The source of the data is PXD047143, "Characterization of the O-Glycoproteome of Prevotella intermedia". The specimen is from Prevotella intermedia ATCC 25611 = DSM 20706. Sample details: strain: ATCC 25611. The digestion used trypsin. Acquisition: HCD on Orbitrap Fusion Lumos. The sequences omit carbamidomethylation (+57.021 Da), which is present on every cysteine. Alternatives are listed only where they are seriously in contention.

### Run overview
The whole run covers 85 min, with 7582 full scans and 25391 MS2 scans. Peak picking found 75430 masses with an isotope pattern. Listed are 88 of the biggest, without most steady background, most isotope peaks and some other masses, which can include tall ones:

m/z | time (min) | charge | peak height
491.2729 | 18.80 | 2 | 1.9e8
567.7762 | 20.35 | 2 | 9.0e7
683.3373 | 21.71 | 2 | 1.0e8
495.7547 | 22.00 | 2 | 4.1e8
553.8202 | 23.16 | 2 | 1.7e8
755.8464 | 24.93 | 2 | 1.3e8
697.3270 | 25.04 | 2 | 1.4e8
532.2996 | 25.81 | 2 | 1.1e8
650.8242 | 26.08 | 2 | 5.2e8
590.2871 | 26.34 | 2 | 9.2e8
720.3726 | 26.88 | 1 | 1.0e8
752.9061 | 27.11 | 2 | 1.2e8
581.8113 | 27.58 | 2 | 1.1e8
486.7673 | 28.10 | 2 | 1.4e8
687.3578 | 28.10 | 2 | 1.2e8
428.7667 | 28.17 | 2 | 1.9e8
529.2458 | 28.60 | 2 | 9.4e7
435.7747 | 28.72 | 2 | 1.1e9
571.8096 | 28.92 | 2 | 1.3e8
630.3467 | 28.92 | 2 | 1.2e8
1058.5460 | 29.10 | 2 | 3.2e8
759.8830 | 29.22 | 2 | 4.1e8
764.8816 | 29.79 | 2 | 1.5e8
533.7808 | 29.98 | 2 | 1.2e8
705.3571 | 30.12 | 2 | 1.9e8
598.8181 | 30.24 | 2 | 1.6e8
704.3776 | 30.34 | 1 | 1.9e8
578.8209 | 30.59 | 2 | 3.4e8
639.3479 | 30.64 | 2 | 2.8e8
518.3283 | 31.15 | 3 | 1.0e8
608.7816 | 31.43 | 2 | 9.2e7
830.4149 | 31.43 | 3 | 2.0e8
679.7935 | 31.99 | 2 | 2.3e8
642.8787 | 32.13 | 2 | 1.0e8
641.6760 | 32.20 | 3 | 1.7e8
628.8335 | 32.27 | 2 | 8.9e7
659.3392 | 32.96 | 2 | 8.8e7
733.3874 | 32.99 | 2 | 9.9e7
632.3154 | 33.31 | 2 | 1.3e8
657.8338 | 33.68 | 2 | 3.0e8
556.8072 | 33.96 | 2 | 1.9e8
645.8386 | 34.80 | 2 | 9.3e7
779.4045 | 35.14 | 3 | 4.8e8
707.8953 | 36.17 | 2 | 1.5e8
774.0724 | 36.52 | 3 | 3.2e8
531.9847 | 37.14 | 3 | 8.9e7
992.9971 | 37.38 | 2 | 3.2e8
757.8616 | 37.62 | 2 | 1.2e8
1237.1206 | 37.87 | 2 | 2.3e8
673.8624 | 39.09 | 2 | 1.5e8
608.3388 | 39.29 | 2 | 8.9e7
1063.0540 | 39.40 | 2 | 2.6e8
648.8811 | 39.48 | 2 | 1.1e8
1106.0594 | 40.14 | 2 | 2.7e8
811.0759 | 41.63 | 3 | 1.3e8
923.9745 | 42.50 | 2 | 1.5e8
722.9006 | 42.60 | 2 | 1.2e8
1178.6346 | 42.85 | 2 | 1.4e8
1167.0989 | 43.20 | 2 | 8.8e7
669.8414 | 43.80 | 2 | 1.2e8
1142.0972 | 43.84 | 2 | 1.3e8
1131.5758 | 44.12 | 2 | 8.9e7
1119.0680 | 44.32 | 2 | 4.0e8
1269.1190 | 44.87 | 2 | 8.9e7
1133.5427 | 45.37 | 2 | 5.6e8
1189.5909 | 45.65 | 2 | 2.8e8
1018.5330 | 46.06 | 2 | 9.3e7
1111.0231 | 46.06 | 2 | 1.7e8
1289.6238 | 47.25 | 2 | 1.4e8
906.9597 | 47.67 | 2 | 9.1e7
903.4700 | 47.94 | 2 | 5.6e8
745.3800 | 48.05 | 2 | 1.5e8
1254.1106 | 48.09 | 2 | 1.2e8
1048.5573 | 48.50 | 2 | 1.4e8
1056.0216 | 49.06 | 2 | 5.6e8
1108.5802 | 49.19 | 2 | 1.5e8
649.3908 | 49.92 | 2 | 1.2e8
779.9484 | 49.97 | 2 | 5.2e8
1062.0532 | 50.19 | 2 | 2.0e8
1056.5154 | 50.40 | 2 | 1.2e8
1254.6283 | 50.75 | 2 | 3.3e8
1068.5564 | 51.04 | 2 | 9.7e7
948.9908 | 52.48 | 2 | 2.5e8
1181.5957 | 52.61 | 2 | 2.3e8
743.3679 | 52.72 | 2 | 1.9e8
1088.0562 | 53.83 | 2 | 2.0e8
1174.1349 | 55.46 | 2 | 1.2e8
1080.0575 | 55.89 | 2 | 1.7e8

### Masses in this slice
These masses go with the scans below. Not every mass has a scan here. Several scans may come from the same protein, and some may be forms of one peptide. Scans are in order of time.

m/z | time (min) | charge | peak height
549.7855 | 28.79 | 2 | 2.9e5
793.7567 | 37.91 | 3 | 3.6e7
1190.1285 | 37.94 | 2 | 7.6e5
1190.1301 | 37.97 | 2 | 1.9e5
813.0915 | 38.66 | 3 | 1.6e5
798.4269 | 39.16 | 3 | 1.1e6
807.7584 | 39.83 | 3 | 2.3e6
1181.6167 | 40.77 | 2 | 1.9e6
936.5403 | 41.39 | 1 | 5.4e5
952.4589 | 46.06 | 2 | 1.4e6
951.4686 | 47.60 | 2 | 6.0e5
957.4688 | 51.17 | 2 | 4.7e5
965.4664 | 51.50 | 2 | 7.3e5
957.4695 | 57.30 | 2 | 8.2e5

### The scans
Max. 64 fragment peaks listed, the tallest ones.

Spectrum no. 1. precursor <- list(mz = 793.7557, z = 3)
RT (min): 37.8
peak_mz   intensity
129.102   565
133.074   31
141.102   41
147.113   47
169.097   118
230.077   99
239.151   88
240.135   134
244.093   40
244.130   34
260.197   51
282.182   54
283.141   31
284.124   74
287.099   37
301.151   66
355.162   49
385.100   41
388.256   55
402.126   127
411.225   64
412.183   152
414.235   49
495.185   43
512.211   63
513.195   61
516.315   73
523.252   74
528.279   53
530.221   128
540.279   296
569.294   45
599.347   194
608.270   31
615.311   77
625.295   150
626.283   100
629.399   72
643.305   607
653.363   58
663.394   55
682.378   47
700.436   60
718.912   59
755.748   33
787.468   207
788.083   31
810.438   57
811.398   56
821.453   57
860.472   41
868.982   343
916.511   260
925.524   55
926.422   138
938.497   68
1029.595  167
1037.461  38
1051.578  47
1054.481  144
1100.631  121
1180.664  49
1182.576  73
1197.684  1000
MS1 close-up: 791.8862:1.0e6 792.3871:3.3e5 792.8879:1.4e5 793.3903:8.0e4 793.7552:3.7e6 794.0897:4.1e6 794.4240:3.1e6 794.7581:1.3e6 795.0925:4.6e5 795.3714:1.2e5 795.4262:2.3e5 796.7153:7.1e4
Interpreted peaks: 147.113 -> y1, 260.197 -> y2, 388.256 -> y3, 516.315 -> y4, 629.399 -> y5, 700.436 -> y6, 787.468 -> y7, 916.511 -> y8, 1029.595 -> y9, 1100.631 -> y10, 1197.684 -> y11, 599.347 -> y11 2+, 663.394 -> y12 2+, 868.982 -> y16 2+, 925.524 -> y17 2+, 230.077 -> b2, 287.099 -> b3, 402.126 -> b4, 530.221 -> b5, 643.305 -> b6, 811.398 -> b8, 926.422 -> b9, 1054.481 -> b10, 1182.576 -> b11, 129.102 -> y1-H2O, 1180.664 -> y11-NH3, 718.912 -> y13-NH3 2+, 860.472 -> y16-NH3 2+, 385.100 -> b4-NH3, 512.211 -> b5-H2O, 513.195 -> b5-NH3, 625.295 -> b6-H2O, 626.283 -> b6-NH3, 1037.461 -> b10-NH3, 615.311 -> a6, 788.083 -> precursor-NH3 3+, 141.102 -> internal-PA-CO, 169.097 -> internal-PA, 244.093 -> internal-DQ, 244.130 -> internal-DK, 282.182 -> internal-IPA, 284.124 -> internal-PAD, 301.151 -> internal-GDK, 411.225 -> internal-PAIE, 412.183 -> internal-PADQ, 414.235 -> internal-GDKI, 540.279 -> internal-PADQK, 569.294 -> internal-PAIESA
Proposed sequence: DNGDKIPADQKPAIESALQQLK
ID confidence: 99%
Source protein: Chaperone protein DnaK (dnaK, A0A2M8M852)

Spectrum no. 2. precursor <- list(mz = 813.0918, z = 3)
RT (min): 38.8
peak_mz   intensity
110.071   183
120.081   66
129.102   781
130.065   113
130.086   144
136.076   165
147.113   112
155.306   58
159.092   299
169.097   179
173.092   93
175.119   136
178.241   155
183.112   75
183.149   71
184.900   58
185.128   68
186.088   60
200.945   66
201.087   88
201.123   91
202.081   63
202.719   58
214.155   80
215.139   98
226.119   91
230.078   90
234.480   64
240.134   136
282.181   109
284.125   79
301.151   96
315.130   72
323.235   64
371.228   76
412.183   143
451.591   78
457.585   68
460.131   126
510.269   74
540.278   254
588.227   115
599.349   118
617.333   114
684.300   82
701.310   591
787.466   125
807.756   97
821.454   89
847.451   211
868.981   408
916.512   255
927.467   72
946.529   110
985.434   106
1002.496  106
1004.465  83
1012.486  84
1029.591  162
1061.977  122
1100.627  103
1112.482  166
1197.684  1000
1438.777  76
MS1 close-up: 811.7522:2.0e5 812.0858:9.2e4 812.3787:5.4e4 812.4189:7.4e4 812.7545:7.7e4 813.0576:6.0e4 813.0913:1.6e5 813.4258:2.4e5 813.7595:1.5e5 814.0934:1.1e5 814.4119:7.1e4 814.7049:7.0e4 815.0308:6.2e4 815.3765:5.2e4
Interpreted peaks: no ion series assigned
Proposed sequence: unidentified

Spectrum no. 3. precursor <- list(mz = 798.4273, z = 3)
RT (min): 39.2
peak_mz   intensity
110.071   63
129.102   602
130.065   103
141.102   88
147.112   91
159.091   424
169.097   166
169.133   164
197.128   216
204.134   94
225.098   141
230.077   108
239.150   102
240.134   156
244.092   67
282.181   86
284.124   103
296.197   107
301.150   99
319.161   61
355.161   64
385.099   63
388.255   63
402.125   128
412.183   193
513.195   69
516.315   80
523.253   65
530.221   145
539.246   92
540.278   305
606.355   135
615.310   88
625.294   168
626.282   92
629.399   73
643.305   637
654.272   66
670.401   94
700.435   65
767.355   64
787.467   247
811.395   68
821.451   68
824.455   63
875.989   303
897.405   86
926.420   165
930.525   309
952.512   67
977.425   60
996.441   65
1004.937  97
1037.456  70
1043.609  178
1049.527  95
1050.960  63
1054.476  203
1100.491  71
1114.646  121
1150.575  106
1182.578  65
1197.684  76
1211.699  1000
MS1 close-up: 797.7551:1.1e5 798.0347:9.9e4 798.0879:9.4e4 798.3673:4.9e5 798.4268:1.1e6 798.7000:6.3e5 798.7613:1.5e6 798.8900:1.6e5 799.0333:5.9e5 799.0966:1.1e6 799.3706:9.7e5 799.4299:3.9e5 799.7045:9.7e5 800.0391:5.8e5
Against scan 1, the neutral mass is about 14.01 Da heavier. The peaks in common include that scan's b10, b11, y1, y3, y4, y5, y6 and y7. Shifted by that mass, divided by the ion's charge: scan 1's y8 to 930.525, y9 to 1043.609, y10 to 1114.646, y11 to 1211.699, y11 2+ to 606.355.
Interpreted peaks: 147.112 -> y1, 388.255 -> y3, 516.315 -> y4, 629.399 -> y5, 700.435 -> y6, 787.467 -> y7, 930.525 -> y8, 1043.609 -> y9, 1114.646 -> y10, 1211.699 -> y11, 606.355 -> y11 2+, 670.401 -> y12 2+, 875.989 -> y16 2+, 230.077 -> b2, 402.125 -> b4, 530.221 -> b5, 643.305 -> b6, 811.395 -> b8, 926.420 -> b9, 1054.476 -> b10, 1182.578 -> b11, 129.102 -> y1-H2O, 385.099 -> b4-NH3, 513.195 -> b5-NH3, 625.294 -> b6-H2O, 626.282 -> b6-NH3, 1037.456 -> b10-NH3, 615.310 -> a6, 141.102 -> internal-PA-CO, 169.097 -> internal-PA, 244.092 -> internal-DQ, 282.181 -> internal-IPA, 284.124 -> internal-PAD, 301.150 -> internal-GDK, 412.183 -> internal-PADQ, 540.278 -> internal-PADQK
Proposed sequence: DNGDKIPADQKPAIE[Methyl]SALQQLK
ID confidence: 90%
Source protein: Chaperone protein DnaK (dnaK, A0A2M8M852)

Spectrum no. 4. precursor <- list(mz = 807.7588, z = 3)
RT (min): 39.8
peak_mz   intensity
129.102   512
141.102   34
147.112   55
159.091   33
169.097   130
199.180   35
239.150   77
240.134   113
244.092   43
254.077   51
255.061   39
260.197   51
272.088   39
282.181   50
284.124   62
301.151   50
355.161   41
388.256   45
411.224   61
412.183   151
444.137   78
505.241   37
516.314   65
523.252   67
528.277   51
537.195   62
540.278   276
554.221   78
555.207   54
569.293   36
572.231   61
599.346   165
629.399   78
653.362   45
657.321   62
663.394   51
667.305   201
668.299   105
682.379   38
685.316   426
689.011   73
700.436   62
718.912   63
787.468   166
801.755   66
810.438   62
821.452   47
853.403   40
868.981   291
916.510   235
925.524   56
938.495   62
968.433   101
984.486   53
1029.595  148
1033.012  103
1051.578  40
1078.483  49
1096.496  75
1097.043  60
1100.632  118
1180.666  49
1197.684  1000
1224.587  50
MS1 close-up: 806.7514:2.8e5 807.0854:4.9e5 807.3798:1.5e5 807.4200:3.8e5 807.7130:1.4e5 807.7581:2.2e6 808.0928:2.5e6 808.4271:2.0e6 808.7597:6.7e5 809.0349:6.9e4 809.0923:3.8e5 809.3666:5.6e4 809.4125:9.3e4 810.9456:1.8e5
Against scan 1, the neutral mass is about 42.01 Da heavier. Recurring here: that scan's y8, y9, y10, y11, y11 2+, y12 2+, y16 2+ and y17 2+. Moved by the same mass: scan 1's b2 to 272.088, b4 to 444.137, b5 to 572.231, b6 to 685.316, b8 to 853.403.
Interpreted peaks: 147.112 -> y1, 260.197 -> y2, 388.256 -> y3, 516.314 -> y4, 629.399 -> y5, 700.436 -> y6, 787.468 -> y7, 916.510 -> y8, 1029.595 -> y9, 1100.632 -> y10, 1197.684 -> y11, 599.346 -> y11 2+, 663.394 -> y12 2+, 868.981 -> y16 2+, 925.524 -> y17 2+, 272.088 -> b2, 444.137 -> b4, 572.231 -> b5, 685.316 -> b6, 853.403 -> b8, 968.433 -> b9, 1096.496 -> b10, 1224.587 -> b11, 129.102 -> y1-H2O, 1180.666 -> y11-NH3, 718.912 -> y13-NH3 2+, 254.077 -> b2-H2O, 255.061 -> b2-NH3, 554.221 -> b5-H2O, 555.207 -> b5-NH3, 667.305 -> b6-H2O, 1078.483 -> b10-H2O, 244.092 -> a2, 657.321 -> a6, 801.755 -> precursor-H2O 3+, 141.102 -> internal-PA-CO, 169.097 -> internal-PA, 282.181 -> internal-IPA, 284.124 -> internal-PAD, 301.151 -> internal-GDK, 411.224 -> internal-PAIE, 412.183 -> internal-PADQ, 540.278 -> internal-PADQK, 569.293 -> internal-PAIESA
Proposed sequence: [Acetyl]-DNGDKIPADQKPAIESALQQLK
ID confidence: 85%
Source protein: Chaperone protein DnaK (dnaK, A0A2M8M852)

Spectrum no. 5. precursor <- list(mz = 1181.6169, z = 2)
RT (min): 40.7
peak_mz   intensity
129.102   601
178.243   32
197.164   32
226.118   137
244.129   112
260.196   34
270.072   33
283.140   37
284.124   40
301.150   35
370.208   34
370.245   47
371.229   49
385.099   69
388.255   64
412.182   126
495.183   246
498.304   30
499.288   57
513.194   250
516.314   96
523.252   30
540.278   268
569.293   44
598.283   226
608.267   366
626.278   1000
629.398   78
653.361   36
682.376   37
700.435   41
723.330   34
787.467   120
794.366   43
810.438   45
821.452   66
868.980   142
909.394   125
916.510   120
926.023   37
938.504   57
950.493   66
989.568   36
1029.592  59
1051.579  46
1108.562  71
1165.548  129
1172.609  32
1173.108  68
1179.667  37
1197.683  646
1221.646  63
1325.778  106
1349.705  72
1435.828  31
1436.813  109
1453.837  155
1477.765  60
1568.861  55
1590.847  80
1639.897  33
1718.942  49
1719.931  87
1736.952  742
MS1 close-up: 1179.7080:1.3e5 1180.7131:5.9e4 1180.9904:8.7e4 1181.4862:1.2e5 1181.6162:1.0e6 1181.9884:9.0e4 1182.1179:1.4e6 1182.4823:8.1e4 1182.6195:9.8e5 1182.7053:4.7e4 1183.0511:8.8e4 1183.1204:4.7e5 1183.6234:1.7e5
Relative to scan 1, this peptide measures about 17.03 Da lighter. Shared peaks include that scan's y4, y5, y6, y7, y8, y9, y11 and y16 2+. Shifted by that mass: that scan's b3 to 270.072, b4 to 385.099, b5 to 513.194, b6 to 626.278, b8 to 794.366.
Interpreted peaks: 260.196 -> y2, 388.255 -> y3, 516.314 -> y4, 629.398 -> y5, 700.435 -> y6, 787.467 -> y7, 916.510 -> y8, 1029.592 -> y9, 1197.683 -> y11, 1325.778 -> y12, 1453.837 -> y13, 1568.861 -> y14, 1639.897 -> y15, 1736.952 -> y16, 868.980 -> y16 2+, 989.568 -> y18 2+, 270.072 -> b3, 385.099 -> b4, 513.194 -> b5, 626.278 -> b6, 723.330 -> b7, 794.366 -> b8, 909.394 -> b9, 1165.548 -> b11, 1108.562 -> b21 2+, 129.102 -> y1-H2O, 370.245 -> y3-H2O, 371.229 -> y3-NH3, 498.304 -> y4-H2O, 499.288 -> y4-NH3, 1179.667 -> y11-H2O, 1435.828 -> y13-H2O, 1436.813 -> y13-NH3, 1718.942 -> y16-H2O, 1719.931 -> y16-NH3, 495.183 -> b5-H2O, 608.267 -> b6-H2O, 598.283 -> a6, 1172.609 -> precursor-H2O 2+, 1173.108 -> precursor-NH3 2+, 244.129 -> internal-DK, 284.124 -> internal-PAD, 301.150 -> internal-GDK, 370.208 -> internal-LQQ, 412.182 -> internal-PADQ, 540.278 -> internal-PADQK, 569.293 -> internal-PAIESA
Proposed sequence: DN[Ammonia-loss]GDKIPADQKPAIESALQQLK
ID confidence: 70%
Source protein: Chaperone protein DnaK (dnaK, A0A2M8M852), if the peptide is right

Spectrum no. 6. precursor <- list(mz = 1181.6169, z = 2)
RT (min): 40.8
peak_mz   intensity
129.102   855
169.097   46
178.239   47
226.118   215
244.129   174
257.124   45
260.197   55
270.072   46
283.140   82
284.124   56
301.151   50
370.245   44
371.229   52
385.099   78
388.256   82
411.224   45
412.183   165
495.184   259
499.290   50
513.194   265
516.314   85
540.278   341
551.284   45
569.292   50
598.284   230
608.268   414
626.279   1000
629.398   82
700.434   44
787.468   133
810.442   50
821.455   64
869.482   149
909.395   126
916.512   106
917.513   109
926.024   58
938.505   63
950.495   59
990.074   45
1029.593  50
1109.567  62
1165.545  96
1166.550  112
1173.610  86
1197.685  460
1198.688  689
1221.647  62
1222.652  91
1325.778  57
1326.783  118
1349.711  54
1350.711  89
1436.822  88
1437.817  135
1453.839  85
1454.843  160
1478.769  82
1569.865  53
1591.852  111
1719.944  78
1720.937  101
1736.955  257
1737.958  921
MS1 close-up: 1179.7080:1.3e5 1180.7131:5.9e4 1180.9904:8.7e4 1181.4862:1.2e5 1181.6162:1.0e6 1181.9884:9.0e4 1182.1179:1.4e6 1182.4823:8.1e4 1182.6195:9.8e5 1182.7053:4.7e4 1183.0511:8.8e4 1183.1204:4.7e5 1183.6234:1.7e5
Compared with scan 1, this peptide measures about 17.03 Da lighter. The peaks in common include scan 1's y3, y4, y5, y6, y7, y8, y9 and y11. Shifted by that mass: scan 1's b3 to 270.072, b4 to 385.099, b5 to 513.194, b6 to 626.279, b9 to 909.395.
Interpreted peaks: 260.197 -> y2, 388.256 -> y3, 516.314 -> y4, 629.398 -> y5, 700.434 -> y6, 787.468 -> y7, 916.512 -> y8, 1029.593 -> y9, 1197.685 -> y11, 1325.778 -> y12, 1453.839 -> y13, 1736.955 -> y16, 270.072 -> b3, 385.099 -> b4, 513.194 -> b5, 626.279 -> b6, 909.395 -> b9, 1165.545 -> b11, 129.102 -> y1-H2O, 370.245 -> y3-H2O, 371.229 -> y3-NH3, 499.290 -> y4-NH3, 1436.822 -> y13-NH3, 495.184 -> b5-H2O, 608.268 -> b6-H2O, 598.284 -> a6, 169.097 -> internal-PA, 244.129 -> internal-DK, 257.124 -> internal-QQ, 284.124 -> internal-PAD, 301.151 -> internal-GDK, 411.224 -> internal-PAIE, 412.183 -> internal-PADQ, 540.278 -> internal-PADQK, 569.292 -> internal-PAIESA, 917.513 -> y8 M+1, 1166.550 -> b11 M+1, 1437.817 -> y13-NH3 M+1
Proposed sequence: DN[Ammonia-loss]GDKIPADQKPAIESALQQLK
ID confidence: 70%
Source protein: Chaperone protein DnaK (dnaK, A0A2M8M852), if the peptide is right

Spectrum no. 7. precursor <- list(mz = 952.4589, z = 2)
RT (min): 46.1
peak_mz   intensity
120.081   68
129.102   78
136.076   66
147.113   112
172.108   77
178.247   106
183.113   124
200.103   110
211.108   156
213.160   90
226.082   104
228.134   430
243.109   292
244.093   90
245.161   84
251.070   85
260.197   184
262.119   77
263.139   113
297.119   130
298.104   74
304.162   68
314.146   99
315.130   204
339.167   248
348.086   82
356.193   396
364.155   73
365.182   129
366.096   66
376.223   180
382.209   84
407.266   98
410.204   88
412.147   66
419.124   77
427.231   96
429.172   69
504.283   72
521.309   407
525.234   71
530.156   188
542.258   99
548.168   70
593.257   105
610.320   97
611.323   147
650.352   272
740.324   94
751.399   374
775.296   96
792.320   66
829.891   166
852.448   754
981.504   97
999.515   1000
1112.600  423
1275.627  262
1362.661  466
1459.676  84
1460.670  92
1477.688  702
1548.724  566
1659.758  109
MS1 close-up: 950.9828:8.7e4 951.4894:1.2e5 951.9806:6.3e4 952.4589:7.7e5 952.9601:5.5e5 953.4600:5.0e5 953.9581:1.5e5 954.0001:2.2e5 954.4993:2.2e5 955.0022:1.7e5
Interpreted peaks: 147.113 -> y1, 260.197 -> y2, 407.266 -> y3, 521.309 -> y4, 650.352 -> y5, 751.399 -> y6, 852.448 -> y7, 999.515 -> y8, 1112.600 -> y9, 1275.627 -> y10, 1362.661 -> y11, 1477.688 -> y12, 1548.724 -> y13, 228.134 -> b2, 356.193 -> b3, 427.231 -> b4, 542.258 -> b5, 792.320 -> b7, 129.102 -> y1-H2O, 504.283 -> y4-NH3, 981.504 -> y8-H2O, 1459.676 -> y12-H2O, 1460.670 -> y12-NH3, 1659.758 -> y14-NH3, 829.891 -> y14-H2O 2+, 211.108 -> b2-NH3, 339.167 -> b3-NH3, 410.204 -> b4-NH3, 525.234 -> b5-NH3, 775.296 -> b7-NH3, 172.108 -> internal-QA-CO, 200.103 -> internal-QA, 226.082 -> internal-EN-H2O, 243.109 -> internal-NQ, 244.093 -> internal-EN, 251.070 -> internal-SM[Dioxidation], 262.119 -> internal-NF, 314.146 -> internal-NQA, 315.130 -> internal-QAD, 348.086 -> internal-DSM[Dioxidation]-H2O, 364.155 -> internal-SM[Dioxidation]I, 366.096 -> internal-DSM[Dioxidation], 429.172 -> internal-NQAD, 120.081 -> imm(F)
Proposed sequence: LNQADSM[Dioxidation]IFTTENFLK
ID confidence: 90%
Source protein: Chaperone protein DnaK (dnaK, A0A2M8M852)

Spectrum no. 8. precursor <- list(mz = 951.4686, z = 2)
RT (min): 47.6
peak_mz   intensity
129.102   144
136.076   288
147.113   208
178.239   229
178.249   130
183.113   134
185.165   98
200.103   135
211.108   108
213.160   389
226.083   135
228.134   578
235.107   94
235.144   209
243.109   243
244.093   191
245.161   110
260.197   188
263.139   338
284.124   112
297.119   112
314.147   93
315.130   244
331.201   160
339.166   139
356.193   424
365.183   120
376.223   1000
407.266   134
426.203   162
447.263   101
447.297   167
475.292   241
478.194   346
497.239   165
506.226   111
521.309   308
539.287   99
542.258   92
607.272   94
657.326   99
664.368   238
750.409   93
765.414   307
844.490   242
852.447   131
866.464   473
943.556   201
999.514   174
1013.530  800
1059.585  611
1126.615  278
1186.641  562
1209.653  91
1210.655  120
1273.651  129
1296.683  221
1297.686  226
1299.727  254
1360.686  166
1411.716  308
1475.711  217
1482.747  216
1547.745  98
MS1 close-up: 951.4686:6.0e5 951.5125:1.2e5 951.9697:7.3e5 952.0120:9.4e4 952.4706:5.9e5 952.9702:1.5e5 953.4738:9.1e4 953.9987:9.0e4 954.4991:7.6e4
Compared with scan 7, this peptide measures about 1.98 Da lighter. Shared peaks include that scan's b2, b3, b5, y1, y2, y3 and y4. Shifted by that mass: scan 7's y10 to 1273.651, y11 to 1360.686, y12 to 1475.711.
Interpreted peaks: 147.113 -> y1, 260.197 -> y2, 407.266 -> y3, 521.309 -> y4, 664.368 -> y5, 765.414 -> y6, 866.464 -> y7, 1013.530 -> y8, 1126.615 -> y9, 1273.651 -> y10, 1360.686 -> y11, 1475.711 -> y12, 228.134 -> b2, 356.193 -> b3, 542.258 -> b5, 129.102 -> y1-H2O, 1209.653 -> y10-CH4SO, 1296.683 -> y11-CH4SO, 1411.716 -> y12-CH4SO, 1482.747 -> y13-CH4SO, 211.108 -> b2-NH3, 339.166 -> b3-NH3, 314.147 -> internal-NQA, 315.130 -> internal-QAD, 506.226 -> internal-TE[Methyl]NF, 1210.655 -> y10-CH4SO M+1, 1297.686 -> y11-CH4SO M+1
Proposed sequence: LNQADSM[Oxidation]IFTTE[Methyl]NFLK
ID confidence: 90%
Source protein: Chaperone protein DnaK (dnaK, A0A2M8M852)

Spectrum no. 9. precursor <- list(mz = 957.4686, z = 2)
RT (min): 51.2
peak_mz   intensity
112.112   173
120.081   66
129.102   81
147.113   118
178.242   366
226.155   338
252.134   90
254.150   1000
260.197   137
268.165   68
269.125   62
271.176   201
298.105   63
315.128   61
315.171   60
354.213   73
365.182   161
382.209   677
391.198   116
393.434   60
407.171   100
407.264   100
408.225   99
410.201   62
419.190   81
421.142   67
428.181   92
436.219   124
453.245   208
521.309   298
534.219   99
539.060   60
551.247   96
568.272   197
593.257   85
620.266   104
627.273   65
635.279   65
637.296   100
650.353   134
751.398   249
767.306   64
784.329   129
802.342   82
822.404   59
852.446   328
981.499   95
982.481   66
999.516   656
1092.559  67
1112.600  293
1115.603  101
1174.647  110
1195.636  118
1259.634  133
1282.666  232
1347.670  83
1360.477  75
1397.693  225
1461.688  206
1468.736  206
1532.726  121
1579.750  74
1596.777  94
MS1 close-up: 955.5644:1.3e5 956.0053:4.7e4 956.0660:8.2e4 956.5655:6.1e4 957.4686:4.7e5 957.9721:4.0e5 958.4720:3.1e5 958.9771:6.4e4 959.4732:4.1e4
Compared with scan 8, the neutral mass is about 12.00 Da heavier. Recurring here: scan 8's y1, y2, y3 and y4.
Interpreted peaks: 147.113 -> y1, 260.197 -> y2, 407.264 -> y3, 521.309 -> y4, 650.353 -> y5, 751.398 -> y6, 852.446 -> y7, 999.516 -> y8, 1112.600 -> y9, 1259.634 -> y10, 1461.688 -> y12, 1532.726 -> y13, 254.150 -> b2, 382.209 -> b3, 453.245 -> b4, 568.272 -> b5, 802.342 -> b7, 129.102 -> y1-H2O, 981.499 -> y8-H2O, 982.481 -> y8-NH3, 1195.636 -> y10-CH4SO, 1282.666 -> y11-CH4SO, 1397.693 -> y12-CH4SO, 1468.736 -> y13-CH4SO, 365.182 -> b3-NH3, 436.219 -> b4-NH3, 551.247 -> b5-NH3, 637.296 -> b6-H2O, 784.329 -> b7-H2O, 112.112 -> a1, 226.155 -> a2, 354.213 -> a3, 315.128 -> internal-QAD, 120.081 -> imm(F)
Proposed sequence: [Delta:H(2)C(2)]-LNQADSM[Oxidation]IFTTENFLK
ID confidence: 85%
Source protein: Chaperone protein DnaK (dnaK, A0A2M8M852)

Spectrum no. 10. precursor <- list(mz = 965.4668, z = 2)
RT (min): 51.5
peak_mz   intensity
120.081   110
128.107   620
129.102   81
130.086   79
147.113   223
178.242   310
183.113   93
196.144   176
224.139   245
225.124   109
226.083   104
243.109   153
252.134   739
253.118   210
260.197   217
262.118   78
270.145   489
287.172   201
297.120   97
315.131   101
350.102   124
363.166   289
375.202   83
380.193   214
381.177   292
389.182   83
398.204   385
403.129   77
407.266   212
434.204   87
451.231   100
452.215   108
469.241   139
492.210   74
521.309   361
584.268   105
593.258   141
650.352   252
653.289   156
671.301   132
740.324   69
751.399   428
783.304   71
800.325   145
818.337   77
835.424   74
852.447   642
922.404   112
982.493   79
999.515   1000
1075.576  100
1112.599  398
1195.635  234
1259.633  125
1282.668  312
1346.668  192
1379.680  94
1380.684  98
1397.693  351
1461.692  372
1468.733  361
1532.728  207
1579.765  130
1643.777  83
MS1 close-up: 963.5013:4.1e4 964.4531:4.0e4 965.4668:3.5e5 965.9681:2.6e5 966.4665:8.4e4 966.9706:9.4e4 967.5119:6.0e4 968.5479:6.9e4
Interpreted peaks: no ion series assigned
Proposed sequence: unknown

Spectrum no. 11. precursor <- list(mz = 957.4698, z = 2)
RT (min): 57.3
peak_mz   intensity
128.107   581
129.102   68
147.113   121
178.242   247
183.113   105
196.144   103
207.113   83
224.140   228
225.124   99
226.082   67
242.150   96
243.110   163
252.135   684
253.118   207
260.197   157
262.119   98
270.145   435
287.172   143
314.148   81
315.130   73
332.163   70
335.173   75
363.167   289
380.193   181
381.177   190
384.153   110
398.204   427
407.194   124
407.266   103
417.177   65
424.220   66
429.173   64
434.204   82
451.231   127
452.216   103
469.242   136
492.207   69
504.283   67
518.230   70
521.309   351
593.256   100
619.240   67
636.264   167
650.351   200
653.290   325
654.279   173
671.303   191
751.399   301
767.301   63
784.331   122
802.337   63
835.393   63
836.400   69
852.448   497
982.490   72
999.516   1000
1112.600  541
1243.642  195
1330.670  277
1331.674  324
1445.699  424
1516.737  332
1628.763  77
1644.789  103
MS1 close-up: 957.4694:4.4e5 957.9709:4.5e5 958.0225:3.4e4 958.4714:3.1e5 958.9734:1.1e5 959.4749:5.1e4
Interpreted peaks: no ion series assigned
Proposed sequence: none found

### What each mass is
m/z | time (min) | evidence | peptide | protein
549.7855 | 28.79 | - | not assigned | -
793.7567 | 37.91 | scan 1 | DNGDKIPADQKPAIESALQQLK | dnaK
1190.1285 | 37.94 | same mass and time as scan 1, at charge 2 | DNGDKIPADQKPAIESALQQLK | dnaK
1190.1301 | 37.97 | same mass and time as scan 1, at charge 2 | DNGDKIPADQKPAIESALQQLK | dnaK
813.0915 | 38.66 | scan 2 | not assigned | -
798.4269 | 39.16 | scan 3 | DNGDKIPADQKPAIE[Methyl]SALQQLK | dnaK
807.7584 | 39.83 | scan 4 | [Acetyl]-DNGDKIPADQKPAIESALQQLK | dnaK
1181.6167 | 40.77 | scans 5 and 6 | DN[Ammonia-loss]GDKIPADQKPAIESALQQLK (uncertain) | dnaK, if the peptide is right
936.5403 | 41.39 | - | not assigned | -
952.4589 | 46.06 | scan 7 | LNQADSM[Dioxidation]IFTTENFLK | dnaK
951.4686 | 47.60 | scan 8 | LNQADSM[Oxidation]IFTTE[Methyl]NFLK | dnaK
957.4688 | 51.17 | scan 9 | [Delta:H(2)C(2)]-LNQADSM[Oxidation]IFTTENFLK | dnaK
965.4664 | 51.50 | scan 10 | not assigned | -
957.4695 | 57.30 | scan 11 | not assigned | -

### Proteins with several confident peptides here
- Scans 1, 3, 4, 7, 8 and 9: 2 peptides of Chaperone protein DnaK (dnaK, A0A2M8M852). These scans cover residues 531-568 of its 633 residues. Scans 5 and 6 may belong here too.